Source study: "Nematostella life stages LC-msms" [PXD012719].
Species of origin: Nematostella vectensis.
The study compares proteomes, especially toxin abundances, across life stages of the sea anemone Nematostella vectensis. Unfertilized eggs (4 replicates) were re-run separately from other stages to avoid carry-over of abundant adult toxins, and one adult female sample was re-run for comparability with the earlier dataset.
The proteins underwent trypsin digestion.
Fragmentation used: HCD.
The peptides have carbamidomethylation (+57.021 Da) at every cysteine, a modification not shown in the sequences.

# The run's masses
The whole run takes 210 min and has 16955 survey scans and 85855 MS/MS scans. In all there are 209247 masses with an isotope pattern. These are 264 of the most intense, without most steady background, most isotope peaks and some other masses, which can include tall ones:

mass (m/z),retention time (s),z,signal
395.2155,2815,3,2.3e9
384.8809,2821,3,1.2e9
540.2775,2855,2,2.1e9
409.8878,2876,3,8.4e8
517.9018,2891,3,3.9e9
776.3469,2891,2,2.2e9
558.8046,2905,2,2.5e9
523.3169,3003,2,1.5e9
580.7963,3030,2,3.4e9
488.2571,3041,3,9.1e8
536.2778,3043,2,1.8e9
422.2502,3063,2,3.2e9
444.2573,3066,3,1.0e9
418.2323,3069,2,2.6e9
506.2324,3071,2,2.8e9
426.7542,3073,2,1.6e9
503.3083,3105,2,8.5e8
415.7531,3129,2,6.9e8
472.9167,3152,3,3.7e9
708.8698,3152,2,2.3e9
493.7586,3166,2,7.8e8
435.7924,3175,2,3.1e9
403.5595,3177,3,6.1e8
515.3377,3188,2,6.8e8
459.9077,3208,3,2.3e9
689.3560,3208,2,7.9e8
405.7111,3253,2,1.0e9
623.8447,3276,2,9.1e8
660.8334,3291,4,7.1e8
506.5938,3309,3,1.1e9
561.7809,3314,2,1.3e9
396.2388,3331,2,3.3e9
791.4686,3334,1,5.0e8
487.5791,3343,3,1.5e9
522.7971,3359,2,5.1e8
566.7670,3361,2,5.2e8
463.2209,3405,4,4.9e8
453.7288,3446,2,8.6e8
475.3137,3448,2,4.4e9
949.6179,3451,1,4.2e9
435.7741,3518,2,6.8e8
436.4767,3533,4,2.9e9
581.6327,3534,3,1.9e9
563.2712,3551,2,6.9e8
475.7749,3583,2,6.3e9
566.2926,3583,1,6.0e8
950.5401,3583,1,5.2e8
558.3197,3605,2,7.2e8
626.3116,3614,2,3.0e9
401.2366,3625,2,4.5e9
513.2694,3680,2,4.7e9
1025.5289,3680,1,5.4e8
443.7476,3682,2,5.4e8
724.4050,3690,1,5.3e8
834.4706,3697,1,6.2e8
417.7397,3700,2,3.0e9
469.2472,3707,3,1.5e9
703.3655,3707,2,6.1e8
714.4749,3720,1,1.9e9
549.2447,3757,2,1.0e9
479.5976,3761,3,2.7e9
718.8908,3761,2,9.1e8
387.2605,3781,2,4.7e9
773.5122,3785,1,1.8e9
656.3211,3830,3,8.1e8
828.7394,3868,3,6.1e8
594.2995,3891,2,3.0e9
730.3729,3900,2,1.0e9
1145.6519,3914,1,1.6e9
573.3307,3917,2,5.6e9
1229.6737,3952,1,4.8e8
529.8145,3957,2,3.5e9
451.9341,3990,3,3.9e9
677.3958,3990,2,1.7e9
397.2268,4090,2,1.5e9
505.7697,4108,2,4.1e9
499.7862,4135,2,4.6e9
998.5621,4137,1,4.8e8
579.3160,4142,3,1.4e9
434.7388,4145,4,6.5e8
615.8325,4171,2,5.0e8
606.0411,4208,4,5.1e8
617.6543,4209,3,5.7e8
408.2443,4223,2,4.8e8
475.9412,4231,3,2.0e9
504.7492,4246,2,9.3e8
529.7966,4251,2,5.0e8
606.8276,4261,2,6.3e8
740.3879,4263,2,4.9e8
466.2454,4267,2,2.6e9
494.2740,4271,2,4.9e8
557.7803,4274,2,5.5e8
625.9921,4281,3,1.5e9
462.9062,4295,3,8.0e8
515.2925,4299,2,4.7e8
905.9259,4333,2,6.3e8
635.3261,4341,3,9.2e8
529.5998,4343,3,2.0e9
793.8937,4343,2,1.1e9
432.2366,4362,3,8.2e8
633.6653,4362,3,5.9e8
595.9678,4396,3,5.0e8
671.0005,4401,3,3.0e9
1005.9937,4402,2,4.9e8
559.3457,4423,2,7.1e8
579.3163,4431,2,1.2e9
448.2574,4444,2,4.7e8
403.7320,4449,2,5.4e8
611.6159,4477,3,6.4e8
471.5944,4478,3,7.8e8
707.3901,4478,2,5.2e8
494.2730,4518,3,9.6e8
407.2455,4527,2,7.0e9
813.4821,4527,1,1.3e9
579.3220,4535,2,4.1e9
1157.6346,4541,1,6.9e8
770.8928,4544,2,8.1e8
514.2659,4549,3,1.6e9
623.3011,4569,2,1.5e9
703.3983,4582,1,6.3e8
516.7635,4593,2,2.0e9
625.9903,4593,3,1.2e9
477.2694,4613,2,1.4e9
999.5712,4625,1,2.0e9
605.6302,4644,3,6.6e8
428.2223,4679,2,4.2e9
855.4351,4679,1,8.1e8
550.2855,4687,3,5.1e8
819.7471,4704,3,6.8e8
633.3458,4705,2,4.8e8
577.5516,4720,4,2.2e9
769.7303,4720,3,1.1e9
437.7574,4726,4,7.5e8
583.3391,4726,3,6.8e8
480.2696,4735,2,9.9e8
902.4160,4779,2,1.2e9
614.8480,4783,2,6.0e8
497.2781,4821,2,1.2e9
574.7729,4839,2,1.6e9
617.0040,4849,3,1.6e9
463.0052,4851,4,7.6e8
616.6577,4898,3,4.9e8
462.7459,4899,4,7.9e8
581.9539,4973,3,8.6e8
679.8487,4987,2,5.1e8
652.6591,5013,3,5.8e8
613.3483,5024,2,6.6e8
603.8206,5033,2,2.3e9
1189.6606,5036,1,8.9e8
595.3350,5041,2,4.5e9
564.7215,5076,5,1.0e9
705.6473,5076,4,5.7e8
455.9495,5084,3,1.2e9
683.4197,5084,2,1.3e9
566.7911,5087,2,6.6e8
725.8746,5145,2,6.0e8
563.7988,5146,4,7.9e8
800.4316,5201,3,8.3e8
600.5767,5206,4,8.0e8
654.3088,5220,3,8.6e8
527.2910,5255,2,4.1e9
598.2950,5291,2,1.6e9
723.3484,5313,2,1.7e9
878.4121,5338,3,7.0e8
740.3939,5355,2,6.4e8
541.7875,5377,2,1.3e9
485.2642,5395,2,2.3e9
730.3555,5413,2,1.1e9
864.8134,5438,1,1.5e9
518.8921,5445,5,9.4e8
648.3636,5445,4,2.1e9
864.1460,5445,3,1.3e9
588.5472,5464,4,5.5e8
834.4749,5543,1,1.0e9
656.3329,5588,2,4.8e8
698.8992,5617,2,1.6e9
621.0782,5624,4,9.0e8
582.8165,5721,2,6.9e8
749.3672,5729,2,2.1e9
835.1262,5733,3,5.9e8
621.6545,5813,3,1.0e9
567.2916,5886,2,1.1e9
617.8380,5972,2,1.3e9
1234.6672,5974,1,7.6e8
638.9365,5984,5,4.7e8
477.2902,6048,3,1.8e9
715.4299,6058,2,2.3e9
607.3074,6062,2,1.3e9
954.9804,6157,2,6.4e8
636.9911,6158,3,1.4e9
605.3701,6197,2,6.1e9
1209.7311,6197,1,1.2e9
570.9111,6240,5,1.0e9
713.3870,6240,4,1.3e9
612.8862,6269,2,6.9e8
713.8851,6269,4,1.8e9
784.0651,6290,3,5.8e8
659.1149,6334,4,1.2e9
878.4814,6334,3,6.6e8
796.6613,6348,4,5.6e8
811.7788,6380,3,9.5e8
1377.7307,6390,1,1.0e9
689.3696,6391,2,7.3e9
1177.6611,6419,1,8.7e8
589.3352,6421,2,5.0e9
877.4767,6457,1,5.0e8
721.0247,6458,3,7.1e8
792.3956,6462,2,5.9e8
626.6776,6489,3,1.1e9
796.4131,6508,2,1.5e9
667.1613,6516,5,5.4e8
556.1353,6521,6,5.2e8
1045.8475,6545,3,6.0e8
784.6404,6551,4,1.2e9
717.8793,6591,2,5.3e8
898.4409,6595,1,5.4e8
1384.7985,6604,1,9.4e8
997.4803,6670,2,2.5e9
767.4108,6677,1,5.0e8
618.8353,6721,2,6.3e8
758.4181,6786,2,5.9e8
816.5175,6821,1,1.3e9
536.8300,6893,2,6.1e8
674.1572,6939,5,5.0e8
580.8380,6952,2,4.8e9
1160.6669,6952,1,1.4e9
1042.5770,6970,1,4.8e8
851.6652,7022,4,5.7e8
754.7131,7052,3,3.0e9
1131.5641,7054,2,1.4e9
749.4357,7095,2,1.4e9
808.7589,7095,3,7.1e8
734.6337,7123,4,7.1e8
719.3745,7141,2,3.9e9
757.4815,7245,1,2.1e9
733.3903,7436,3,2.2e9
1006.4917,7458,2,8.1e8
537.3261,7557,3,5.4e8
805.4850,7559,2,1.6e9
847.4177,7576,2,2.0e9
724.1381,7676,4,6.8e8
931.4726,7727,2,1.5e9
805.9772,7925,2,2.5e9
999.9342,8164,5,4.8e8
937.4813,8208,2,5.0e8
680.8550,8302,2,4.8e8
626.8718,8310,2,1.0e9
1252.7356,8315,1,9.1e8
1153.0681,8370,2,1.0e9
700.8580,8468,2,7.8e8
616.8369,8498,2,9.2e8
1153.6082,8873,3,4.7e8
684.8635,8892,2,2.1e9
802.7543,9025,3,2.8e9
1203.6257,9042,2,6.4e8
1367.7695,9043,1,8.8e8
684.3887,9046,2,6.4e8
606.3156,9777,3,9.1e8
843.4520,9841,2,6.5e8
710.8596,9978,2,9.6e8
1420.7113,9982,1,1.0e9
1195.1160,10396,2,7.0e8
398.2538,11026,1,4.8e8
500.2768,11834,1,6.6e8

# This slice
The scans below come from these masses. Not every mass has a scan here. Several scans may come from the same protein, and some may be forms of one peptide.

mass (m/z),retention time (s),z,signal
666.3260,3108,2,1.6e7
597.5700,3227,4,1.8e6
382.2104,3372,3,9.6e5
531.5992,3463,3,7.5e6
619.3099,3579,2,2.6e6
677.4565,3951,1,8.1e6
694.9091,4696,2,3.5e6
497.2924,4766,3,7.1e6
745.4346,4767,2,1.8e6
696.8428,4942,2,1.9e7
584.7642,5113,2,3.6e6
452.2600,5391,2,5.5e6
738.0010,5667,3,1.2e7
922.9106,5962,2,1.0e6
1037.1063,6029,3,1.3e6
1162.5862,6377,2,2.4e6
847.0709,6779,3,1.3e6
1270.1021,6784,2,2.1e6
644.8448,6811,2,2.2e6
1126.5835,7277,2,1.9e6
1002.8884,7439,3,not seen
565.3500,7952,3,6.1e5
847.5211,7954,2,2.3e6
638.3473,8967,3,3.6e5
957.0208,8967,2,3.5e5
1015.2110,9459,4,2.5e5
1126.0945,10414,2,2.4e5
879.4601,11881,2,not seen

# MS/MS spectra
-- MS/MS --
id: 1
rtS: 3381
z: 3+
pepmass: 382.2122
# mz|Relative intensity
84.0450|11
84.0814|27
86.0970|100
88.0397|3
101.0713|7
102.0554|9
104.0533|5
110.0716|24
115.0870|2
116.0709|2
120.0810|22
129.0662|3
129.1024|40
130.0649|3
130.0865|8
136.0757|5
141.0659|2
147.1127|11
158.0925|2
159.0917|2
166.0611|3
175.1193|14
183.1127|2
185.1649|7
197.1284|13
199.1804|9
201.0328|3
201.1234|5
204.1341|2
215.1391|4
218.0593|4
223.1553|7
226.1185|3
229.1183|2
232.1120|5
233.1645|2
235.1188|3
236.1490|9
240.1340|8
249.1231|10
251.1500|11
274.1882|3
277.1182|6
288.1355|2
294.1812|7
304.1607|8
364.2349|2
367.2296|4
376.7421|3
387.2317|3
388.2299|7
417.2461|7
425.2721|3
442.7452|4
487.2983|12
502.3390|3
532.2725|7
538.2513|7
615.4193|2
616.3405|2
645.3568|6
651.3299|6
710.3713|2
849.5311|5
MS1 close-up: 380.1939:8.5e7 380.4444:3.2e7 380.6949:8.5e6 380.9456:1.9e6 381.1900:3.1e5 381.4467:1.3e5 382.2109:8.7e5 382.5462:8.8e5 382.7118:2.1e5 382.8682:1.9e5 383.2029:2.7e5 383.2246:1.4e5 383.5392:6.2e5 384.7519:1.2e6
Peaks accounted for:
m/z 175.1193: y1 +R
m/z 304.1607: y2 +E
m/z 417.2461: y3 +I
m/z 532.2725: y4 +D
m/z 645.3568: y5 +L
m/z 387.2317: y6²⁺ +K
m/z 158.0925: y1-NH3
m/z 442.7452: y7-H2O²⁺
m/z 710.3713: b6-H2O
m/z 102.0554: a1
m/z 215.1391: a2
m/z 84.0450: imm(E-H2O)
m/z 84.0814: imm(K-NH3)
m/z 86.0970: imm(L/I)
m/z 88.0397: imm(D)
Candidate: ELEKLDIER (0.95)
From: Serine/threonine protein phosphatase 2A regulatory subunit (NEMVEDRAFT_v1g159439, A7RJB0)

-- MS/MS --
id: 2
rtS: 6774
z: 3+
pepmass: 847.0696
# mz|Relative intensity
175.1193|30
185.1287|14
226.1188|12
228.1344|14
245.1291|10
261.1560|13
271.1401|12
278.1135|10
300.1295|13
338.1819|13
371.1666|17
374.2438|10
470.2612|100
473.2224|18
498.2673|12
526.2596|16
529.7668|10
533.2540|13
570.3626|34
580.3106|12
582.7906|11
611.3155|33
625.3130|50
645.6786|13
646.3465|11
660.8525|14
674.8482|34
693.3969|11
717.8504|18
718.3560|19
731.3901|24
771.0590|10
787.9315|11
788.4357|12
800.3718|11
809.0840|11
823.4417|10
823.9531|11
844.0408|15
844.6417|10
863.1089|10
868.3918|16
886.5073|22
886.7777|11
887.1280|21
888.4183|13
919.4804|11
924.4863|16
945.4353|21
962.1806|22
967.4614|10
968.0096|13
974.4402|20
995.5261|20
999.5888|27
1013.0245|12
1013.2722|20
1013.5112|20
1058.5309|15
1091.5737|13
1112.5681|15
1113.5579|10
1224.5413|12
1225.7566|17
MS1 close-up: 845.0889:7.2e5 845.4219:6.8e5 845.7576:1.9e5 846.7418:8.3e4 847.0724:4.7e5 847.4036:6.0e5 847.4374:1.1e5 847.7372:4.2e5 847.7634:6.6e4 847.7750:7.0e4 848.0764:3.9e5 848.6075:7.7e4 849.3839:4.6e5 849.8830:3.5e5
Peaks accounted for:
m/z 470.2612: y4
m/z 800.3718: y7 +SQD
m/z 974.4402: y9 +SS
m/z 1224.5413: y11 +SY
m/z 271.1401: b3 +GNV
m/z 498.2673: b5 +QV
m/z 580.3106: b6-NH3
m/z 693.3969: b7-NH3
Candidate: GNVQVVLPFMTESYSSSQDPPEK (0.90)
From: E1 ubiquitin-activating enzyme (NEMVEDRAFT_v1g129964, A7SSG6)

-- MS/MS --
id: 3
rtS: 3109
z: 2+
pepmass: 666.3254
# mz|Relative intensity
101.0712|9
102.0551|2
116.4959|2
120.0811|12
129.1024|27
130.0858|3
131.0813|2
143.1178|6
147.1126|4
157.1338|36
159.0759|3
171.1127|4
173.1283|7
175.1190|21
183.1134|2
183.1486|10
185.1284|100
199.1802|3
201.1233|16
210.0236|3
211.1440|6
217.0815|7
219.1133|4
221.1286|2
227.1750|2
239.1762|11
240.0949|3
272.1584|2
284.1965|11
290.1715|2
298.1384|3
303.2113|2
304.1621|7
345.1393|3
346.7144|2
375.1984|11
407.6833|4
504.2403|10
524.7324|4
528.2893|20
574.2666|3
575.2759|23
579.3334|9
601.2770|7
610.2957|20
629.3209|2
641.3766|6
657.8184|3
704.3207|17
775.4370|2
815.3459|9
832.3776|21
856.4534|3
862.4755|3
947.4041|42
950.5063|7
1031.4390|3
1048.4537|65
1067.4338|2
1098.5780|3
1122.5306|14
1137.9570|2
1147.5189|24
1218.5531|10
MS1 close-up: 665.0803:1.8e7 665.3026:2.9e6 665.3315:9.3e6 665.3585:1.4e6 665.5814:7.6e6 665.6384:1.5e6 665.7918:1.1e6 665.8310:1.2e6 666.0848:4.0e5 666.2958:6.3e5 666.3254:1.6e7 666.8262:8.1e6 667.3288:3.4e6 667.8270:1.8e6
Peaks accounted for:
m/z 175.1190: y1 +R
m/z 304.1621: y2 +E
m/z 375.1984: y3 +A
m/z 504.2403: y4 +E
m/z 575.2759: y5 +A
m/z 704.3207: y6 +E
m/z 832.3776: y7 +Q
m/z 947.4041: y8 +D
m/z 1048.4537: y9 +T
m/z 524.7324: y9²⁺
m/z 1147.5189: y10 +V
m/z 574.2666: y10²⁺
m/z 1218.5531: y11 +A
m/z 185.1284: b2 +IA
m/z 284.1965: b3 +V
m/z 815.3459: y7-NH3
m/z 407.6833: y7-H2O²⁺
m/z 157.1338: a2
m/z 657.8184: parent-NH3²⁺
m/z 143.1178: int. AV-CO
m/z 171.1127: int. AV
m/z 173.1283: int. VT-CO
m/z 183.1134: int. VT-H2O
m/z 201.1233: int. VT
m/z 217.0815: int. TD
m/z 272.1584: int. AVT
m/z 345.1393: int. TDQ
m/z 101.0712: imm(Q)
m/z 102.0551: imm(E)
Candidate: IAVTDQEAEAER (0.99)
From: E1 ubiquitin-activating enzyme (NEMVEDRAFT_v1g129964, A7SSG6)

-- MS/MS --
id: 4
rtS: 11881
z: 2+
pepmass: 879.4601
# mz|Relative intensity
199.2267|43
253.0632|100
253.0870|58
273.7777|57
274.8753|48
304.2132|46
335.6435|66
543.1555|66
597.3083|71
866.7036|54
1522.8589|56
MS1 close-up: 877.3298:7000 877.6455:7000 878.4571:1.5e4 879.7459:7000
Peaks accounted for: no ion series assigned
Candidate: not identified

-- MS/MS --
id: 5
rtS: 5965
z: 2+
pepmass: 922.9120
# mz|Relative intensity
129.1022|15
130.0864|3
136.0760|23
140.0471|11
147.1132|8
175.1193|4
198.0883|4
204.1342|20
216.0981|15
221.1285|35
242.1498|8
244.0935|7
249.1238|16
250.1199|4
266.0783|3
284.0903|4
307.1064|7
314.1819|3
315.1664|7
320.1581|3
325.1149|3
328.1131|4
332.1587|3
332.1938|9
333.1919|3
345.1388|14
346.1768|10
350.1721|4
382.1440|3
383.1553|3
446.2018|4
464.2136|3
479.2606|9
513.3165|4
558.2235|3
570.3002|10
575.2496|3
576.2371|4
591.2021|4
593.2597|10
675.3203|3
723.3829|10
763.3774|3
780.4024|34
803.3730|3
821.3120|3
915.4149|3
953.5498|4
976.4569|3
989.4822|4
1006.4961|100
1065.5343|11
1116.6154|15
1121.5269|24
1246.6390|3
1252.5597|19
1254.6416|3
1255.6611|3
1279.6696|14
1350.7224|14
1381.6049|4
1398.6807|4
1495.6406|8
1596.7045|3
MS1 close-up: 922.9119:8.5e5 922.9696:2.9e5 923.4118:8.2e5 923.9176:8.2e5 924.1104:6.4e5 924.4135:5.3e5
Peaks accounted for:
m/z 147.1132: y1 +K
m/z 204.1342: y2 +G
m/z 332.1938: y3 +Q
m/z 479.2606: y4 +F
m/z 723.3829: y6 +PF
m/z 780.4024: y7 +G
m/z 1006.4961: y9 +PE
m/z 1121.5269: y10 +D
m/z 1252.5597: y11 +M
m/z 1381.6049: y12 +E
m/z 1495.6406: y13 +N
m/z 1596.7045: y14 +T
m/z 249.1238: b2 +TF
m/z 350.1721: b3 +T
m/z 464.2136: b4 +N
m/z 593.2597: b5 +E
m/z 129.1022: y1-H2O
m/z 130.0864: y1-NH3
m/z 314.1819: y3-H2O
m/z 315.1664: y3-NH3
m/z 763.3774: y7-NH3
m/z 989.4822: y9-NH3
m/z 332.1587: b3-H2O
m/z 446.2018: b4-H2O
m/z 575.2496: b5-H2O
m/z 576.2371: b5-NH3
m/z 821.3120: b7-H2O
m/z 221.1285: a2
m/z 198.0883: int. TN-H2O
m/z 216.0981: int. TN
m/z 244.0935: int. NE
m/z 345.1388: int. TNE
Candidate: TFTNEMDPEGPFFQGK (0.99)
From: Glutathione S-transferase omega (NEMVEDRAFT_v1g83876, A7RJG9)

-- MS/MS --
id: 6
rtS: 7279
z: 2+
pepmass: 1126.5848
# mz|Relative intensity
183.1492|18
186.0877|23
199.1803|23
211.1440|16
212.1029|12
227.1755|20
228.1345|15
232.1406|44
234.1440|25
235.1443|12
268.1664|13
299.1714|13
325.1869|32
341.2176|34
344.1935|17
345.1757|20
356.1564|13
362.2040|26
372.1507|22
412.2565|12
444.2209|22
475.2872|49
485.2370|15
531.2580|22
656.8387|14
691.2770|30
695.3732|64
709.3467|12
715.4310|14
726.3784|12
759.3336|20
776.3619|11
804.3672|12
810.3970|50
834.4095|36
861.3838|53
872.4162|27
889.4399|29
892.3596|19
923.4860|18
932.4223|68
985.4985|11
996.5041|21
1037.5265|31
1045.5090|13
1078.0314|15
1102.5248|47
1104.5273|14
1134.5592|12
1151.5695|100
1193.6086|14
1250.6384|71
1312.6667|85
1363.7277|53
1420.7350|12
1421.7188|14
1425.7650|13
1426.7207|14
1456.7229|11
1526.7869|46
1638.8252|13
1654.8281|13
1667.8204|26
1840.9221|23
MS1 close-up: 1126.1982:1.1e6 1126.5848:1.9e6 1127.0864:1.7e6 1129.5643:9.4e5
Peaks accounted for:
m/z 234.1440: y2 +SK
m/z 362.2040: y3 +Q
m/z 475.2872: y4 +L
m/z 695.3732: y6 +GY
m/z 810.3970: y7 +D
m/z 923.4860: y8 +I
m/z 1037.5265: y9 +N
m/z 1151.5695: y10 +N
m/z 1250.6384: y11 +V
m/z 1363.7277: y12 +L
m/z 1526.7869: y13 +Y
m/z 1654.8281: y14 +Q
m/z 1840.9221: y16 +GE
m/z 227.1755: b2 +II
m/z 341.2176: b3 +N
m/z 412.2565: b4 +A
m/z 726.3784: b7 +GEQ
m/z 889.4399: b8 +Y
m/z 344.1935: y3-H2O
m/z 345.1757: y3-NH3
m/z 709.3467: b7-NH3
m/z 872.4162: b8-NH3
m/z 985.4985: b9-NH3
m/z 1312.6667: b12-NH3
m/z 199.1803: a2
m/z 186.0877: int. NA
m/z 228.1345: int. IN
m/z 299.1714: int. INA
m/z 372.1507: int. NAGE
Candidate: IINAGEQYLVNNIDGYLQSK (0.99)
From: 6-phosphofructo-2-kinase domain-containing protein (NEMVEDRAFT_v1g172607, A7SNT5)

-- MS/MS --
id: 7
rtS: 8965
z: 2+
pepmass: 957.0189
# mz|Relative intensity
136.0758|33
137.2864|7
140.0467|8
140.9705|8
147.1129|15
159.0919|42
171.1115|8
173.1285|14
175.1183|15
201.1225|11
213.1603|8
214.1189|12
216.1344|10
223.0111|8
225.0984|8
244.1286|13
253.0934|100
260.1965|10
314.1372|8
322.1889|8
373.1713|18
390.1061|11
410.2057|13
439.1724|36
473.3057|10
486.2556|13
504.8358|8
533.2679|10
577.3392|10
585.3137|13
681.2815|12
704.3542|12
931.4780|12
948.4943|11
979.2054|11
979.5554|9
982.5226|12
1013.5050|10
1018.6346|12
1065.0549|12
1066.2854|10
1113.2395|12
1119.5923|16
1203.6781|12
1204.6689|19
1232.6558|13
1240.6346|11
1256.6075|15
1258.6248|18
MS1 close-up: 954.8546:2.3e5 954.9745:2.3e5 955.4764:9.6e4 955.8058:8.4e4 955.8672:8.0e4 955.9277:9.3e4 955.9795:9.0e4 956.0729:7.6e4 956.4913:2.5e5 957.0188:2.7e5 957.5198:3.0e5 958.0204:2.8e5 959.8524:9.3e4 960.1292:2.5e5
Peaks accounted for:
m/z 147.1129: y1 +K
m/z 260.1965: y2 +L
m/z 473.3057: y4 +NV
m/z 1018.6346: y9
m/z 253.0934: b2 +DH
m/z 439.1724: b3 +W
m/z 681.2815: b5 +NQ
m/z 533.2679: b9²⁺
m/z 225.0984: a2
m/z 948.4943: parent-NH3²⁺
m/z 171.1115: int. VA
m/z 213.1603: int. IV
m/z 214.1189: int. NV
m/z 136.0758: imm(Y)
m/z 159.0919: imm(W)
Candidate: DHWNQTIVALVYNVLK (0.99)
From: Serine/threonine protein phosphatase 2A regulatory subunit (NEMVEDRAFT_v1g159439, A7RJB0)

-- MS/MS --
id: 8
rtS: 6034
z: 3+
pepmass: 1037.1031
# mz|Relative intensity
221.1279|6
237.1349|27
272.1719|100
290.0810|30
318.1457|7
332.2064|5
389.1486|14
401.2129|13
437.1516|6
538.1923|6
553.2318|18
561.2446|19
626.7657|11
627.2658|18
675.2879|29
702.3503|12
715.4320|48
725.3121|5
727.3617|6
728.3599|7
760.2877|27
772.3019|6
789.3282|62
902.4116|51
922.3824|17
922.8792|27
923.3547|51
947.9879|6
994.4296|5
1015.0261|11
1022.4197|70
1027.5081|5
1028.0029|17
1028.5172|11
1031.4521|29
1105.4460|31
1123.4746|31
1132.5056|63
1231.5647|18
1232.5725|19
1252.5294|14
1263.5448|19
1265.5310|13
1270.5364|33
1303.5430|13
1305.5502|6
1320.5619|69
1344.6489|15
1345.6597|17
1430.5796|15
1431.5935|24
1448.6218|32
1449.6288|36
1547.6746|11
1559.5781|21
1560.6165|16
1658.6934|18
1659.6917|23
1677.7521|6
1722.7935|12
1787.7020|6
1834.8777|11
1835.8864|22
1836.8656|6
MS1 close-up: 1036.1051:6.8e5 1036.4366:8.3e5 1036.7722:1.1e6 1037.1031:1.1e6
Peaks accounted for:
m/z 272.1719: y2 +PR
m/z 401.2129: y3 +E
m/z 561.2446: y4 +C
m/z 675.2879: y5 +N
m/z 789.3282: y6 +N
m/z 902.4116: y7 +L
m/z 1031.4521: y8 +E
m/z 1132.5056: y9 +T
m/z 1263.5448: y10 +M
m/z 1320.5619: y11 +G
m/z 1448.6218: y12 +Q
m/z 1547.6746: y13 +V
m/z 760.2877: b7
m/z 923.3547: b8 +Y
m/z 1022.4197: b9 +V
m/z 1123.4746: b10 +T
m/z 1270.5364: b11 +F
m/z 1430.5796: b12 +C
m/z 1658.6934: b14 +EV
m/z 922.3824: b16²⁺ +QG
m/z 772.3019: y6-NH3
m/z 1303.5430: y11-NH3
m/z 1431.5935: y12-NH3
m/z 1659.6917: y14-NH3
m/z 1105.4460: b10-H2O
m/z 553.2318: b10-H2O²⁺
m/z 1252.5294: b11-H2O
m/z 626.7657: b11-H2O²⁺
m/z 994.4296: a9
m/z 290.0810: int. CE
m/z 389.1486: int. CEV
m/z 437.1516: int. FCE
m/z 538.1923: int. TFCE
m/z 627.2658: b11-H2O²⁺ M+1
m/z 922.8792: b16²⁺ M+1
m/z 1449.6288: y12 M+1
Candidate: HGYETGDYVTFCEVQGMTELNNCEPR with an M+3 precursor (0.98)
From: E1 ubiquitin-activating enzyme (NEMVEDRAFT_v1g129964, A7SSG6)

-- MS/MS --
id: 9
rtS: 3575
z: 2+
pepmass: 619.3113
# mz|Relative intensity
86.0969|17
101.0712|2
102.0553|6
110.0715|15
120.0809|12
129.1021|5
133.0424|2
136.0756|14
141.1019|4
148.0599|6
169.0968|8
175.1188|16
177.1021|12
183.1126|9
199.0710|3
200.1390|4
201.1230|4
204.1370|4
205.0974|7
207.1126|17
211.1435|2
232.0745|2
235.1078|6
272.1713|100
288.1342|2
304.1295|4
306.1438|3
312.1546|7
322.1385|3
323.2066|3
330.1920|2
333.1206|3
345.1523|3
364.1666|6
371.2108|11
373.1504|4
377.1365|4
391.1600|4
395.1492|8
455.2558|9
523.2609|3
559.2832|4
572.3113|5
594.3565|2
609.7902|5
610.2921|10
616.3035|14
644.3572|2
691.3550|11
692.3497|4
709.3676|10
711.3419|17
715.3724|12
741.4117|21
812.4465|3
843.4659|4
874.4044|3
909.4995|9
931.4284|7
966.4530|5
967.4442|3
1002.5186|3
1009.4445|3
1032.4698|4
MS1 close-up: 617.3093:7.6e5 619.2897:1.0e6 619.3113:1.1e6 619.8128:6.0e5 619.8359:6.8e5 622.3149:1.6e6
Peaks accounted for:
m/z 175.1188: y1 +R
m/z 272.1713: y2 +P
m/z 843.4659: y7
m/z 395.1492: b3 +CPH
m/z 966.4530: b8
m/z 616.3035: y5-NH3
m/z 377.1365: b3-H2O
m/z 133.0424: a1
m/z 572.3113: int. PLVFD
m/z 86.0969: imm(L/I)
m/z 110.0715: imm(H)
m/z 120.0809: imm(F)
Candidate: CPHPLVFDPR (0.40) / SFSSIVGPNGSGK with an M+1 precursor (0.30)
Another sequence also explains some of the peaks.
From: E1 ubiquitin-activating enzyme (NEMVEDRAFT_v1g129964, A7SSG6), if the peptide is right
Further peaks fit a co-eluting peptide: GFTGYTSAYNR (2+, m/z 618.79): b2 205.0974, b3 306.1438, y4 523.2609, y5 610.2921, y6 711.3419, y7 874.4044, y8 931.4284, y9 1032.4698

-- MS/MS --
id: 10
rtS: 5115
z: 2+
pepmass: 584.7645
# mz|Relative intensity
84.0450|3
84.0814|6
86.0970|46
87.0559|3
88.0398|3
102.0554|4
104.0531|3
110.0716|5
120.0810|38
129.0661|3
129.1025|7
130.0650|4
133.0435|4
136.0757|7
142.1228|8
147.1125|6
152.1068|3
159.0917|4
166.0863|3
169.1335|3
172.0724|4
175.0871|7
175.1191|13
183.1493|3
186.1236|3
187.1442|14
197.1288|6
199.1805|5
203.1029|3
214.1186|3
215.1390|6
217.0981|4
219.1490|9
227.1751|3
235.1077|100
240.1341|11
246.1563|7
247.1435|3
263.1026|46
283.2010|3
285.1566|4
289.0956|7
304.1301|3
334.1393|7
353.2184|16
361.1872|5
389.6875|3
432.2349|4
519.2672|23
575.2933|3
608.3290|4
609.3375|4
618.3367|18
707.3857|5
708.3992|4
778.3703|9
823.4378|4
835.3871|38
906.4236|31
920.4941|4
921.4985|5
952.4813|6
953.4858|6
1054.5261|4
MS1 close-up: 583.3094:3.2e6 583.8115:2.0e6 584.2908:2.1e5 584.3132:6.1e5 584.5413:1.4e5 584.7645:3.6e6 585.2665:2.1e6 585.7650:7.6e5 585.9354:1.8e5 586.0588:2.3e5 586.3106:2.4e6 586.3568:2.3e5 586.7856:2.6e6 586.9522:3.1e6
Peaks accounted for:
m/z 175.1191: y1 +R
m/z 246.1563: y2 +A
m/z 432.2349: y3 +W
m/z 519.2672: y4 +S
m/z 618.3367: y5 +V
m/z 778.3703: y6 +C
m/z 389.6875: y6²⁺
m/z 835.3871: y7 +G
m/z 906.4236: y8 +A
m/z 263.1026: b2 +DF
m/z 334.1393: b3 +A
m/z 88.0398: a1
m/z 235.1077: a2
m/z 129.0661: int. AG
m/z 289.0956: int. AGC
m/z 120.0810: imm(F)
m/z 133.0435: imm(C(cam))
m/z 159.0917: imm(W)
Candidate: DFAGCVSWAR (0.99)
From: E1 ubiquitin-activating enzyme (NEMVEDRAFT_v1g129964, A7SSG6)

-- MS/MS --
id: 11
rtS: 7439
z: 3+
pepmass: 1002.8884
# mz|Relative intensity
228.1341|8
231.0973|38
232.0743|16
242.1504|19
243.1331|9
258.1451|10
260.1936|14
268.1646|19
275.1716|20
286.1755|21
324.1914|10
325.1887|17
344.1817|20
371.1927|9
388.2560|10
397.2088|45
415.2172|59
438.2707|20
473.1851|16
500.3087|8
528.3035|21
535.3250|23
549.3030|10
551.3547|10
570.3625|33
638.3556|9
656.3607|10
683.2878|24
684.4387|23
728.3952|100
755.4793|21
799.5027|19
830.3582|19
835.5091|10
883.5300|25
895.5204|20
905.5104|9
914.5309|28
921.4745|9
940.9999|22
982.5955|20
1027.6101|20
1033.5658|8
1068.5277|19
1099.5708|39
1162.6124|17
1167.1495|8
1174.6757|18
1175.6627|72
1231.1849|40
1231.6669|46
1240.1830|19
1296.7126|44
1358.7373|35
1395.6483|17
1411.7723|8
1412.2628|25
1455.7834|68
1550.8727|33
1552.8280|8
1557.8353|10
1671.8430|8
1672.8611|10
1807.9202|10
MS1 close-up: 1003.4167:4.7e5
Peaks accounted for:
m/z 275.1716: y2 +QK
m/z 388.2560: y3 +I
m/z 535.3250: y4 +F
m/z 268.1646: y4²⁺
m/z 905.5104: y7 +QEL
m/z 1033.5658: y8 +Q
m/z 1162.6124: y9 +E
m/z 1358.7373: y11 +PV
m/z 1455.7834: y12 +P
m/z 728.3952: y12²⁺
m/z 1671.8430: y14 +DT
m/z 1175.6627: y20²⁺
m/z 286.1755: b3 +AIT
m/z 415.2172: b4 +E
m/z 528.3035: b5 +I
m/z 656.3607: b6 +Q
m/z 1550.8727: b14
m/z 258.1451: y2-NH3
m/z 1167.1495: y20-NH3²⁺
m/z 1231.1849: y21-NH3²⁺
m/z 397.2088: b4-H2O
m/z 638.3556: b6-H2O
m/z 500.3087: a5
m/z 228.1341: int. LN
m/z 231.0973: int. TE
m/z 242.1504: int. IQ
m/z 243.1331: int. EI
m/z 325.1887: int. PLN
m/z 344.1817: int. ITE
m/z 371.1927: int. EIQ
m/z 438.2707: int. PLNL
m/z 551.3547: int. PLNLL
Candidate: AITEIQPLNLLKDTPPVEQQELFIQK with an M+1 precursor (0.85)
From: Serine/threonine protein phosphatase 2A regulatory subunit (NEMVEDRAFT_v1g159439, A7RJB0)

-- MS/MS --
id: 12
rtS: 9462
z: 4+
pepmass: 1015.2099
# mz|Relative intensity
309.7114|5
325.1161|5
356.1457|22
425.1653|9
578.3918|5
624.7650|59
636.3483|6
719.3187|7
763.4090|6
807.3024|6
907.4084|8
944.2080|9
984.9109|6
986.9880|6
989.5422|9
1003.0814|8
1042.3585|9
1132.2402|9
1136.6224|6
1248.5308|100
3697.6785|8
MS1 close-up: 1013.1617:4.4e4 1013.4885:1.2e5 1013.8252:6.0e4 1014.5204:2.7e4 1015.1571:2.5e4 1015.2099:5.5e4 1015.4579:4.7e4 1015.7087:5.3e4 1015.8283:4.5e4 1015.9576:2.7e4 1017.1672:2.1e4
Peaks accounted for:
m/z 907.4084: y8
m/z 1248.5308: y11 +PED
m/z 624.7650: y11²⁺
m/z 3697.6785: y30
m/z 989.5422: b8
m/z 356.1457: int. PEE
Candidate: FNPIYQLLYFDCLECLPEESYIPEDQCQATGSR with an M+2 precursor (0.60)
From: E1 ubiquitin-activating enzyme (NEMVEDRAFT_v1g129964, A7SSG6), if the peptide is right

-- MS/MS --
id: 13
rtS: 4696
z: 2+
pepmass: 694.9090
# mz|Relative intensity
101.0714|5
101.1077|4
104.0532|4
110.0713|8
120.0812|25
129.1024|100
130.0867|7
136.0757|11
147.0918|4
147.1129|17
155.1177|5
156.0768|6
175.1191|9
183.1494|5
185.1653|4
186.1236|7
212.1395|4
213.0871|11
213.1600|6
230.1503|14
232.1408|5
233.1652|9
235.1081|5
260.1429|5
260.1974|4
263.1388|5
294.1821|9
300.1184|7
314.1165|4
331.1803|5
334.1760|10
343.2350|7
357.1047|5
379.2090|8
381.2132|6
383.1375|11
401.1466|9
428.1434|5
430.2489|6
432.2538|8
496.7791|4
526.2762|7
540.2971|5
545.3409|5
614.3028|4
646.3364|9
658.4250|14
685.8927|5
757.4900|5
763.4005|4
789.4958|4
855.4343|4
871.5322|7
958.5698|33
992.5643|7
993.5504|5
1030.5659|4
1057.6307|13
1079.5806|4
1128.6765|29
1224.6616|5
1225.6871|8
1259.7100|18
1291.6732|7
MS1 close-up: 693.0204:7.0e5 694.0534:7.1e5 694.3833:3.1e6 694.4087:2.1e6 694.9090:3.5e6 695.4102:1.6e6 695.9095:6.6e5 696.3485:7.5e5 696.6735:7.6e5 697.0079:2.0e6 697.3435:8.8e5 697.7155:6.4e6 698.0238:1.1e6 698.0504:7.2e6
Peaks accounted for:
m/z 175.1191: y1 +R
m/z 432.2538: y4 +SGL
m/z 545.3409: y5 +I
m/z 658.4250: y6 +L
m/z 757.4900: y7 +V
m/z 871.5322: y8 +N
m/z 958.5698: y9 +S
m/z 1057.6307: y10 +V
m/z 1128.6765: y11 +A
m/z 1259.7100: y12 +M
m/z 260.1429: b2 +KM
m/z 331.1803: b3 +A
m/z 430.2489: b4 +V
m/z 614.3028: b6-NH3
m/z 101.1077: a1
m/z 685.8927: parent-NH3²⁺
m/z 104.0532: imm(M)
Candidate: KMAVSNVLISGLR with an M+1 precursor (0.99)
From: E1 ubiquitin-activating enzyme (NEMVEDRAFT_v1g129964, A7SSG6)

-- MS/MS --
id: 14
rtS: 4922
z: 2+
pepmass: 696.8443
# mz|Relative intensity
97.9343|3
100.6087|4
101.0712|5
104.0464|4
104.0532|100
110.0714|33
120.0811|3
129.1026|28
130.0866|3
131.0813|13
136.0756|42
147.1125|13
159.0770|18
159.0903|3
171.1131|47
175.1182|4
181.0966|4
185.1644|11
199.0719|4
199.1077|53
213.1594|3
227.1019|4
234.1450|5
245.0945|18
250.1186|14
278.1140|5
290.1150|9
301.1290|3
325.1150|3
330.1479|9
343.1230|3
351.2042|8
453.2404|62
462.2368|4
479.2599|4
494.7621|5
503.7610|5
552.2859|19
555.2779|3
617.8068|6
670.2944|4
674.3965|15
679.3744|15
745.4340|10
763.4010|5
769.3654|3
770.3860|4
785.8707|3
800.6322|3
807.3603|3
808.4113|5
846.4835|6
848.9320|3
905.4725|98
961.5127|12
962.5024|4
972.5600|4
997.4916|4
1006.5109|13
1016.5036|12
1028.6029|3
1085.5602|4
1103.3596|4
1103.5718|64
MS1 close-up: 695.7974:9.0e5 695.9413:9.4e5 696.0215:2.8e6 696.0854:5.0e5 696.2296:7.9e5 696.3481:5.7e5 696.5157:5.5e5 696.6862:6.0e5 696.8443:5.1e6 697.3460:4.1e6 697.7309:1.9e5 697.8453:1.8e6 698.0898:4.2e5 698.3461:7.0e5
Peaks accounted for:
m/z 147.1125: y1 +K
m/z 351.2042: y3 +GF
m/z 479.2599: y4 +Q
m/z 679.3744: y6 +SL
m/z 808.4113: y7 +E
m/z 905.4725: y8 +P
m/z 453.2404: y8²⁺
m/z 1006.5109: y9 +T
m/z 503.7610: y9²⁺
m/z 1103.5718: y10 +P
m/z 552.2859: y10²⁺
m/z 617.8068: y11²⁺ +M
m/z 159.0770: b2 +SA
m/z 290.1150: b3 +M
m/z 129.1026: y1-H2O
m/z 130.0866: y1-NH3
m/z 462.2368: y4-NH3
m/z 494.7621: y9-H2O²⁺
m/z 1085.5602: y10-H2O
m/z 131.0813: a2
m/z 171.1131: int. PT-CO
m/z 181.0966: int. PT-H2O
m/z 199.1077: int. PT
m/z 227.1019: int. PE
m/z 330.1479: int. MPT
m/z 555.2779: int. PESLQ
m/z 101.0712: imm(Q)
m/z 104.0532: imm(M)
m/z 120.0811: imm(F)
Candidate: SAMPTPESLQGFK (0.99)
From: E1 ubiquitin-activating enzyme (NEMVEDRAFT_v1g129964, A7SSG6)

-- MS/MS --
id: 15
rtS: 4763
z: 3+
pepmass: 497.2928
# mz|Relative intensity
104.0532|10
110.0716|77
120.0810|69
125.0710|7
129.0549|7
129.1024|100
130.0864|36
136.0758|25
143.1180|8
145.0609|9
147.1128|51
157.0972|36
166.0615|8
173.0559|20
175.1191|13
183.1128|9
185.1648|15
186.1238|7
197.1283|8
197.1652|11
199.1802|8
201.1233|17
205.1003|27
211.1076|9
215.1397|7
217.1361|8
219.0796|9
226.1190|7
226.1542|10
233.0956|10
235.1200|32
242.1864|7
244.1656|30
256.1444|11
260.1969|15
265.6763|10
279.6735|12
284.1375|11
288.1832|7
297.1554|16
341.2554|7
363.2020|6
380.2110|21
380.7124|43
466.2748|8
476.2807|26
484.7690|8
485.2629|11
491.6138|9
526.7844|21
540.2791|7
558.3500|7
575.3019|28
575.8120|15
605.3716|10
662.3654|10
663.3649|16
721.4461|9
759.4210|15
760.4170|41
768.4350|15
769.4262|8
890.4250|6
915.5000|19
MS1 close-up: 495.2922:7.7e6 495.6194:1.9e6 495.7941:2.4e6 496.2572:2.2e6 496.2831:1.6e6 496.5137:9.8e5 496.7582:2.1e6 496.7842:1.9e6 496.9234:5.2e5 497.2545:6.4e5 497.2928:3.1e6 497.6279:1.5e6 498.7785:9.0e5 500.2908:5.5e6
Peaks accounted for:
m/z 147.1128: y1 +K
m/z 260.1969: y2 +L
m/z 605.3716: y5 +TML
m/z 768.4350: y6 +Y
m/z 915.5000: y7 +F
m/z 526.7844: y8²⁺ +H
m/z 242.1864: b2 +KL
m/z 341.2554: b3 +V
m/z 288.1832: b5²⁺ +PH
m/z 129.1024: y1-H2O
m/z 130.0864: y1-NH3
m/z 279.6735: b5-NH3²⁺
m/z 484.7690: b8-H2O²⁺
m/z 485.2629: b8-NH3²⁺
m/z 491.6138: parent-NH3³⁺
m/z 104.0532: imm(M)
m/z 110.0716: imm(H)
m/z 120.0810: imm(F)
m/z 136.0758: imm(Y)
Candidate: KLVPHFYTMLLK (0.99)
From: Glutathione S-transferase omega (NEMVEDRAFT_v1g83876, A7RJG9)

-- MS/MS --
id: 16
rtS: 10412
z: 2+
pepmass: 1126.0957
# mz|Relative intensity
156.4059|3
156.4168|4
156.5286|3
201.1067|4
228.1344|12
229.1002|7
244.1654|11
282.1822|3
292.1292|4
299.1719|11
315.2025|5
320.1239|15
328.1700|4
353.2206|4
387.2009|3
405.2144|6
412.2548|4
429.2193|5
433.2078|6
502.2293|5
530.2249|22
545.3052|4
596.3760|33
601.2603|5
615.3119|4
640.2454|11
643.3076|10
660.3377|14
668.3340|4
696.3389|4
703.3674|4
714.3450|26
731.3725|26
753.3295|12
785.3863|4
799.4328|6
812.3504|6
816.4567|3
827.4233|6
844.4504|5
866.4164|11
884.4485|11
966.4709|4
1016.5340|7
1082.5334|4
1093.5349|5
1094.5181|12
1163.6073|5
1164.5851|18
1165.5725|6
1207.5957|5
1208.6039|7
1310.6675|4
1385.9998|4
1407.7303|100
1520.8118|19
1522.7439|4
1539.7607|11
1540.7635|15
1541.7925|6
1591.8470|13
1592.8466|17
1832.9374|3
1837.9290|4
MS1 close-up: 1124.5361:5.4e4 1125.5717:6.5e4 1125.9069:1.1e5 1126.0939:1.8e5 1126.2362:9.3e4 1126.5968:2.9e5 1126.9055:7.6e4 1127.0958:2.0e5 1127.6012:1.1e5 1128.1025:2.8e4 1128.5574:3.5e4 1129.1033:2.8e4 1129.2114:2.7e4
Peaks accounted for:
m/z 244.1654: y2 +PK
m/z 315.2025: y3 +A
m/z 596.3760: y6 +PIA
m/z 1016.5340: y10
m/z 1163.6073: y11 +F
m/z 1310.6675: y12 +F
m/z 1407.7303: y13 +P
m/z 1520.8118: y14 +L
m/z 1591.8470: y15 +A
m/z 320.1239: b3 +N[Deamidated]GF
m/z 433.2078: b4 +I
m/z 660.3377: b6 +NL
m/z 731.3725: b7 +A
m/z 844.4504: b8 +L
m/z 530.2249: b5-NH3
m/z 643.3076: b6-NH3
m/z 714.3450: b7-NH3
m/z 827.4233: b8-NH3
m/z 292.1292: a3
m/z 405.2144: a4
m/z 816.4567: a8
m/z 228.1344: int. IN
m/z 282.1822: int. ALP
m/z 299.1719: int. NLA
m/z 353.2206: int. PIAA
m/z 412.2548: int. INLA
m/z 1592.8466: y15 M+1
Candidate: N[Deamidated]GFINLALPFFGFSEPIAAPK (0.60)
From: E1 ubiquitin-activating enzyme (NEMVEDRAFT_v1g129964, A7SSG6), if the peptide is right

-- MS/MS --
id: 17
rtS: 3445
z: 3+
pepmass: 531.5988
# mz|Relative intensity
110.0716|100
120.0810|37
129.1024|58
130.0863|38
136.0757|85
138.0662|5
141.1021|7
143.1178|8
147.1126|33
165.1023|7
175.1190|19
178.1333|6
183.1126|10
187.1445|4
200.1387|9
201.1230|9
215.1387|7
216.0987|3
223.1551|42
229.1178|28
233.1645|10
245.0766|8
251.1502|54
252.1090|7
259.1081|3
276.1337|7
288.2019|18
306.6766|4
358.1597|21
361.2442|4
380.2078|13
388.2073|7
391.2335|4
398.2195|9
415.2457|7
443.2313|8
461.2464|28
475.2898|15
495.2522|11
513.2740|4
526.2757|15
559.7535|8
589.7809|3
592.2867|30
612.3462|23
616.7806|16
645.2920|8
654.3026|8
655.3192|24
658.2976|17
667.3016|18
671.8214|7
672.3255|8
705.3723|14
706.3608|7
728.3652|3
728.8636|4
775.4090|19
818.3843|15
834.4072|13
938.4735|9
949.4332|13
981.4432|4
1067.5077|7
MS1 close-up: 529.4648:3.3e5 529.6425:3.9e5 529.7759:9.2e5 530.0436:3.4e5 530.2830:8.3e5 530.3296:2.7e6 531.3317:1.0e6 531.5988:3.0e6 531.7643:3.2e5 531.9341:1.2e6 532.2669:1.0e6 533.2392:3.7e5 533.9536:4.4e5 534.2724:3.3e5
Peaks accounted for:
m/z 147.1126: y1 +K
m/z 361.2442: y3 +TI
m/z 475.2898: y4 +N
m/z 612.3462: y5 +H
m/z 306.6766: y5²⁺
m/z 775.4090: y6 +Y
m/z 388.2073: y6²⁺
m/z 938.4735: y7 +Y
m/z 1067.5077: y8 +E
m/z 671.8214: y10²⁺ +FQ
m/z 728.3652: y11²⁺ +L
m/z 251.1502: b2 +HL
m/z 398.2195: b3 +F
m/z 526.2757: b4 +Q
m/z 655.3192: b5 +E
m/z 818.3843: b6 +Y
m/z 981.4432: b7 +Y
m/z 559.7535: b8²⁺ +H
m/z 616.7806: b9²⁺ +N
m/z 667.3016: b10²⁺ +T
m/z 129.1024: y1-H2O
m/z 130.0863: y1-NH3
m/z 589.7809: y9-NH3²⁺
m/z 380.2078: b3-H2O
m/z 658.2976: b10-H2O²⁺
m/z 223.1551: a2
m/z 187.1445: int. TI-CO
m/z 215.1387: int. TI
m/z 216.0987: int. NT
m/z 252.1090: int. HN
m/z 276.1337: int. FQ
m/z 110.0716: imm(H)
m/z 120.0810: imm(F)
m/z 136.0757: imm(Y)
m/z 672.3255: y10²⁺ M+1
m/z 728.8636: y11²⁺ M+1
Candidate: HLFQEYYHNTIK (0.99)
From: E1 ubiquitin-activating enzyme (NEMVEDRAFT_v1g129964, A7SSG6)

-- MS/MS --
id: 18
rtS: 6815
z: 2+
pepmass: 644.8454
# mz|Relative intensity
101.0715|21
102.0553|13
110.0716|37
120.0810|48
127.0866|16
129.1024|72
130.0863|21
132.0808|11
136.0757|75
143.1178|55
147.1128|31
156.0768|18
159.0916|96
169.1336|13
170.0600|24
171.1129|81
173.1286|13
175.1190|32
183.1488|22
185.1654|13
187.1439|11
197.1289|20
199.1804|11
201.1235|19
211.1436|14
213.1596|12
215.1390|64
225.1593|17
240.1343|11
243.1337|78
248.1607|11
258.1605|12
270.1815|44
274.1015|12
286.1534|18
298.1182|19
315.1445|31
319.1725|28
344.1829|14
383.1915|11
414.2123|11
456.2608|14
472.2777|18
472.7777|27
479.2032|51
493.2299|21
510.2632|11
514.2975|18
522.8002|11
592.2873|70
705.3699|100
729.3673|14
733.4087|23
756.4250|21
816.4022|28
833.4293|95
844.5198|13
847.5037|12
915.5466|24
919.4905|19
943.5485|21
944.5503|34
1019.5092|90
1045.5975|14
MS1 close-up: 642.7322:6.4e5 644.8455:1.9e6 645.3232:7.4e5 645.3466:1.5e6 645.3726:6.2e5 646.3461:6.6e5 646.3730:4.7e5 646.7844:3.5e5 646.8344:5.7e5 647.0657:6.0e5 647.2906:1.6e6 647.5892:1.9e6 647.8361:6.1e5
Peaks accounted for:
m/z 175.1190: y1 +R
m/z 319.1725: y3 +GS
m/z 479.2032: y4 +C
m/z 592.2873: y5 +L
m/z 705.3699: y6 +L
m/z 833.4293: y7 +Q
m/z 1019.5092: y8 +W
m/z 510.2632: y8²⁺
m/z 171.1129: b2 +GL
m/z 270.1815: b3 +V
m/z 456.2608: b4 +W
m/z 344.1829: y6-H2O²⁺
m/z 816.4022: y7-NH3
m/z 143.1178: a2
m/z 185.1654: int. LV-CO
m/z 213.1596: int. LV
m/z 258.1605: int. VW-CO
m/z 286.1534: int. VW
m/z 315.1445: int. WQ
m/z 414.2123: int. VWQ
m/z 101.0715: imm(Q)
m/z 159.0916: imm(W)
Candidate: GLVWQLLCGSR (0.99)
From: Rab-GAP TBC domain-containing protein (NEMVEDRAFT_v1g191803, A7SNS6)
Further peaks fit a co-eluting peptide: LTDKGLQYVASIGVEVLK (3+, m/z 645.04): y1 147.1128, b2 215.1390, b7 756.4250, y8 844.5198, y9 915.5466, b8 919.4905

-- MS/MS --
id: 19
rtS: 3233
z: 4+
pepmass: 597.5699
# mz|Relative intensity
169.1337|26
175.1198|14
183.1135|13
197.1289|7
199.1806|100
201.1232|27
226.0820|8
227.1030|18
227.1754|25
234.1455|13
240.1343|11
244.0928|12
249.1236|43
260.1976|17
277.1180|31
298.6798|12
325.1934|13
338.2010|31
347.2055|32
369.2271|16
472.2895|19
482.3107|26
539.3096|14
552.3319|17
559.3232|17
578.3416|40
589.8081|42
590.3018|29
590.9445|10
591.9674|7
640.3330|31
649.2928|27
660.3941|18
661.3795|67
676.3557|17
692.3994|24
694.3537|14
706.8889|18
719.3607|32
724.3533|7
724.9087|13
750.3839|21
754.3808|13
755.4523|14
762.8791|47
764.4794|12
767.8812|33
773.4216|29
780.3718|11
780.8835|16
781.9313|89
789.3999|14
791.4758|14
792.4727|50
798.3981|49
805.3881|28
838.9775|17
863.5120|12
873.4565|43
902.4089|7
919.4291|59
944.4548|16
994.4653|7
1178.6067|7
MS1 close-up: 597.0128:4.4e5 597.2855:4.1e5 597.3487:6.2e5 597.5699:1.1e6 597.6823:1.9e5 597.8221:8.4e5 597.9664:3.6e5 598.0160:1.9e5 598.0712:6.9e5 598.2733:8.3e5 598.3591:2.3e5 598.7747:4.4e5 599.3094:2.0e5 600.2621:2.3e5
Peaks accounted for:
m/z 661.3795: y5
m/z 873.4565: y7 +PD
m/z 1178.6067: y10 +PAH
m/z 589.8081: y10²⁺
m/z 640.3330: y11²⁺ +T
m/z 719.3607: y13²⁺ +SA
m/z 762.8791: y14²⁺ +S
m/z 798.3981: y15²⁺ +A
m/z 325.1934: b3 +RPA
m/z 298.6798: b6²⁺ +IGT
m/z 347.2055: b7²⁺ +P
m/z 792.4727: b8 +V
m/z 863.5120: b9 +A
m/z 789.3999: y15-H2O²⁺
m/z 578.3416: b6-H2O
m/z 338.2010: b7-H2O²⁺
m/z 764.4794: a8
Candidate: RPAIGTPVASSATPAHPDPFNRK (0.90)
From: Serine/threonine protein phosphatase 2A regulatory subunit (NEMVEDRAFT_v1g159439, A7RJB0)

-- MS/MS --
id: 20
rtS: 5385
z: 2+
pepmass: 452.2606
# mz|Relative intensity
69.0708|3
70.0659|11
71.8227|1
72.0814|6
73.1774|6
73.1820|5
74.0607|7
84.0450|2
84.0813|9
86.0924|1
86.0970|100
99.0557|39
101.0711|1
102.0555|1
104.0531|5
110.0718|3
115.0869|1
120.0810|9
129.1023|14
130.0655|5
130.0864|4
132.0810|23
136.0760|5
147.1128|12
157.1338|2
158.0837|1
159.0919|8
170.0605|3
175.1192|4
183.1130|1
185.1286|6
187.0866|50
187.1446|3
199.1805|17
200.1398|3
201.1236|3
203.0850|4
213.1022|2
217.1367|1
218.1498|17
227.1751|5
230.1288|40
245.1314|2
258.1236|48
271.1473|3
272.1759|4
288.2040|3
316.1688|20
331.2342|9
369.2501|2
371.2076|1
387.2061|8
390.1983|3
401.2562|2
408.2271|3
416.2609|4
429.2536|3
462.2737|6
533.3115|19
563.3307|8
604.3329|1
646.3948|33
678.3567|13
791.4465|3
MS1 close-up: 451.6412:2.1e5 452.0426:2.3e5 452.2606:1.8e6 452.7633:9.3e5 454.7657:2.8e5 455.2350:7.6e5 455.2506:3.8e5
Peaks accounted for:
m/z 147.1128: y1 +K
m/z 218.1498: y2 +A
m/z 331.2342: y3 +L
m/z 462.2737: y4 +M
m/z 533.3115: y5 +A
m/z 646.3948: y6 +I
m/z 258.1236: b2 +AW
m/z 371.2076: b3 +I
m/z 129.1023: y1-H2O
m/z 130.0864: y1-NH3
m/z 200.1398: y2-H2O
m/z 201.1236: y2-NH3
m/z 408.2271: y7-NH3²⁺
m/z 230.1288: a2
m/z 157.1338: int. IA-CO
m/z 185.1286: int. IA
m/z 203.0850: int. AM
m/z 217.1367: int. ML-CO
m/z 245.1314: int. ML
m/z 316.1688: int. IAM
m/z 387.2061: int. AMLA
m/z 429.2536: int. IAML
m/z 84.0813: imm(K-NH3)
m/z 86.0970: imm(L/I)
m/z 104.0531: imm(M)
m/z 159.0919: imm(W)
Candidate: AWIAMLAK (0.99)
From: Glutathione S-transferase omega (NEMVEDRAFT_v1g83876, A7RJG9)

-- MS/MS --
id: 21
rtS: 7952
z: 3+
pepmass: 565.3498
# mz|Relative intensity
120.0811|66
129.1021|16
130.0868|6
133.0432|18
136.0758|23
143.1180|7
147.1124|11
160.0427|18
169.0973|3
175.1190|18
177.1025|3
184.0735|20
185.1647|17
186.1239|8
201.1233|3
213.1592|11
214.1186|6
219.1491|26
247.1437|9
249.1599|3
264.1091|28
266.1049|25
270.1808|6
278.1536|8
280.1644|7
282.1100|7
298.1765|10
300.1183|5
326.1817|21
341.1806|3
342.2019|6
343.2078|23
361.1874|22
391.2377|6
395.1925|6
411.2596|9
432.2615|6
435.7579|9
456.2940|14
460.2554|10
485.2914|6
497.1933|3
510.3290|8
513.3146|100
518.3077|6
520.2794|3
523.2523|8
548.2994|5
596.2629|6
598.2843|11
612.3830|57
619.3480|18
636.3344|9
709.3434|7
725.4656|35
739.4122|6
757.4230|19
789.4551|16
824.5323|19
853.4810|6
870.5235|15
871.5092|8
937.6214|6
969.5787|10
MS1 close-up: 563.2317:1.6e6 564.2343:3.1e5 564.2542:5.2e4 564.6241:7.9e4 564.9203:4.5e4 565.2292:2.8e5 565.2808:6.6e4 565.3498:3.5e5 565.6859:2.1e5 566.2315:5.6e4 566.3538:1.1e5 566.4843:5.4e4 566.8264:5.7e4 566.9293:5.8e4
Peaks accounted for:
m/z 175.1190: y1 +R
m/z 343.2078: y3 +PA
m/z 456.2940: y4 +L
m/z 513.3146: y5 +G
m/z 612.3830: y6 +V
m/z 725.4656: y7 +L
m/z 824.5323: y8 +V
m/z 937.6214: y9 +I
m/z 247.1437: b2 +FV
m/z 361.1874: b3 +N
m/z 460.2554: b4 +V
m/z 757.4230: b7 +PTV
m/z 969.5787: b9 +IV
m/z 326.1817: y3-NH3
m/z 510.3290: y10-NH3²⁺
m/z 739.4122: b7-H2O
m/z 853.4810: b8-NH3
m/z 219.1491: a2
m/z 432.2615: a4
m/z 169.0973: int. PA
m/z 185.1647: int. VI-CO
m/z 186.1239: int. VN-CO
m/z 201.1233: int. TV
m/z 213.1592: int. VI
m/z 214.1186: int. VN
m/z 270.1808: int. LVG
m/z 280.1644: int. VPT-H2O
m/z 298.1765: int. VPT
m/z 411.2596: int. PTVI
m/z 120.0811: imm(F)
Candidate: FVNVPTVIVLVGLPAR (0.99)
From: 6-phosphofructo-2-kinase domain-containing protein (NEMVEDRAFT_v1g172607, A7SNT5)

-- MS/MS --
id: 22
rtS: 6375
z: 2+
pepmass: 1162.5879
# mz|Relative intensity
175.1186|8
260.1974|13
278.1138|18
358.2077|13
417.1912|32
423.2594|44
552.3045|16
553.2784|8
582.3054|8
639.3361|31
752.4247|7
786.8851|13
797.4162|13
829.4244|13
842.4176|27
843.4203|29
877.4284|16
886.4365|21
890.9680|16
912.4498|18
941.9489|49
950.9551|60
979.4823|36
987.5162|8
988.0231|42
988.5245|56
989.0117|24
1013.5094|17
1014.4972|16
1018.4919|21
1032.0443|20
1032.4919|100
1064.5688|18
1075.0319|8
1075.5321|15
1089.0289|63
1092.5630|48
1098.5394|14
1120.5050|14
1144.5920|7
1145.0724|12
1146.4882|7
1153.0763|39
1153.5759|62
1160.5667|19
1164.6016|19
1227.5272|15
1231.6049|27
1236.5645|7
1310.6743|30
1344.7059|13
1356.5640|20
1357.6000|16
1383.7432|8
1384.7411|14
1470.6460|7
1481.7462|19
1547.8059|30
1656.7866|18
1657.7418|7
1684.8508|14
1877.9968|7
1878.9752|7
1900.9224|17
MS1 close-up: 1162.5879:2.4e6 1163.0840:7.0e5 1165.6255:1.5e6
Peaks accounted for:
m/z 260.1974: y2 +LK
m/z 423.2594: y3 +Y
m/z 552.3045: y4 +E
m/z 639.3361: y5 +S
m/z 752.4247: y6 +L
m/z 912.4498: y7 +C
m/z 1013.5094: y8 +T
m/z 1160.5667: y9 +F
m/z 1231.6049: y10 +A
m/z 1344.7059: y11 +L
m/z 1481.7462: y12 +H
m/z 1032.0443: y17²⁺
m/z 417.1912: b3 +MER
m/z 842.4176: b7
m/z 979.4823: b8 +H
m/z 1092.5630: b9 +L
m/z 582.3054: b10²⁺ +A
m/z 1310.6743: b11 +F
m/z 1684.8508: b14 +TCL
m/z 886.4365: b15²⁺ +S
m/z 1900.9224: b16 +E
m/z 950.9551: b16²⁺
m/z 1032.4919: b17²⁺ +Y
m/z 1089.0289: b18²⁺ +L
m/z 1075.5321: b9-NH3
m/z 877.4284: b15-H2O²⁺
m/z 941.9489: b16-H2O²⁺
m/z 1064.5688: a9
m/z 1153.0763: parent-H2O²⁺
m/z 1153.5759: parent-NH3²⁺
m/z 843.4203: b7 M+1
Candidate: MERPSQLHLAFTCLSEYLK with an M+1 precursor (0.99)
From: E1 ubiquitin-activating enzyme (NEMVEDRAFT_v1g129964, A7SSG6)

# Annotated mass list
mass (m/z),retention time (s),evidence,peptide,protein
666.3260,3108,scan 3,IAVTDQEAEAER,E1 ubiquitin-activating enzyme (A7SSG6)
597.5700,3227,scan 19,RPAIGTPVASSATPAHPDPFNRK,Serine/threonine protein phosphatase 2A regulatory subunit (A7RJB0)
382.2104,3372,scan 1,ELEKLDIER,Serine/threonine protein phosphatase 2A regulatory subunit (A7RJB0)
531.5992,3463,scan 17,HLFQEYYHNTIK,E1 ubiquitin-activating enzyme (A7SSG6)
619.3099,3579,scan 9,CPHPLVFDPR (only a guess),"E1 ubiquitin-activating enzyme (A7SSG6), if the peptide is right"
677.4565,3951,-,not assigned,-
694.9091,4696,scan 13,KMAVSNVLISGLR with an M+1 precursor,E1 ubiquitin-activating enzyme (A7SSG6)
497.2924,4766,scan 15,KLVPHFYTMLLK,Glutathione S-transferase omega (A7RJG9)
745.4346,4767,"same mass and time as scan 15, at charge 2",KLVPHFYTMLLK,Glutathione S-transferase omega (A7RJG9)
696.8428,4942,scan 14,SAMPTPESLQGFK,E1 ubiquitin-activating enzyme (A7SSG6)
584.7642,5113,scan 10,DFAGCVSWAR,E1 ubiquitin-activating enzyme (A7SSG6)
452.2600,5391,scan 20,AWIAMLAK,Glutathione S-transferase omega (A7RJG9)
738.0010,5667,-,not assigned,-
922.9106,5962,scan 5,TFTNEMDPEGPFFQGK,Glutathione S-transferase omega (A7RJG9)
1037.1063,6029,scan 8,HGYETGDYVTFCEVQGMTELNNCEPR with an M+3 precursor,E1 ubiquitin-activating enzyme (A7SSG6)
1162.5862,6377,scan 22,MERPSQLHLAFTCLSEYLK with an M+1 precursor,E1 ubiquitin-activating enzyme (A7SSG6)
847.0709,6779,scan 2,GNVQVVLPFMTESYSSSQDPPEK,E1 ubiquitin-activating enzyme (A7SSG6)
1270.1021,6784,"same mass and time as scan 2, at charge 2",GNVQVVLPFMTESYSSSQDPPEK,E1 ubiquitin-activating enzyme (A7SSG6)
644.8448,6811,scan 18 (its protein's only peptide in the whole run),GLVWQLLCGSR,Rab-GAP TBC domain-containing protein (A7SNS6) (rests on one peptide)
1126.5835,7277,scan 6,IINAGEQYLVNNIDGYLQSK,6-phosphofructo-2-kinase domain-containing protein (A7SNT5)
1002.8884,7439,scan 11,AITEIQPLNLLKDTPPVEQQELFIQK with an M+1 precursor,Serine/threonine protein phosphatase 2A regulatory subunit (A7RJB0)
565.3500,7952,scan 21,FVNVPTVIVLVGLPAR,6-phosphofructo-2-kinase domain-containing protein (A7SNT5)
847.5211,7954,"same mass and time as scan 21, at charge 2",FVNVPTVIVLVGLPAR,6-phosphofructo-2-kinase domain-containing protein (A7SNT5)
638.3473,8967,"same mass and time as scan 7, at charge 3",DHWNQTIVALVYNVLK,Serine/threonine protein phosphatase 2A regulatory subunit (A7RJB0)
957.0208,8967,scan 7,DHWNQTIVALVYNVLK,Serine/threonine protein phosphatase 2A regulatory subunit (A7RJB0)
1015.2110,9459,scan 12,FNPIYQLLYFDCLECLPEESYIPEDQCQATGSR with an M+2 precursor (uncertain),"E1 ubiquitin-activating enzyme (A7SSG6), if the peptide is right"
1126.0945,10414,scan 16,N[Deamidated]GFINLALPFFGFSEPIAAPK (uncertain),"E1 ubiquitin-activating enzyme (A7SSG6), if the peptide is right"
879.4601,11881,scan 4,not assigned,-

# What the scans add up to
- Scans 1, 7, 11 and 19: 4 peptides of Serine/threonine protein phosphatase 2A regulatory subunit (NEMVEDRAFT_v1g159439, A7RJB0). These scans cover residues 8-30, 53-78, 425-440 and 477-485 of its 526 residues.
- Scans 2, 3, 8, 10, 13, 14, 17 and 22: 8 peptides of E1 ubiquitin-activating enzyme (NEMVEDRAFT_v1g129964, A7SSG6). These scans cover residues 22-34, 193-218, 276-294, 555-577, 652-673, 757-768 and 780-792 of its 1007 residues. Scans 9, 12 and 16 may belong here too.
- Scans 5, 15 and 20: 3 peptides of Glutathione S-transferase omega (NEMVEDRAFT_v1g83876, A7RJG9). These scans cover residues 20-27, 105-116 and 135-150 of its 236 residues.
- Scans 6 and 21: 2 peptides of 6-phosphofructo-2-kinase domain-containing protein (NEMVEDRAFT_v1g172607, A7SNT5). These scans cover residues 69-84 and 250-269 of its 481 residues.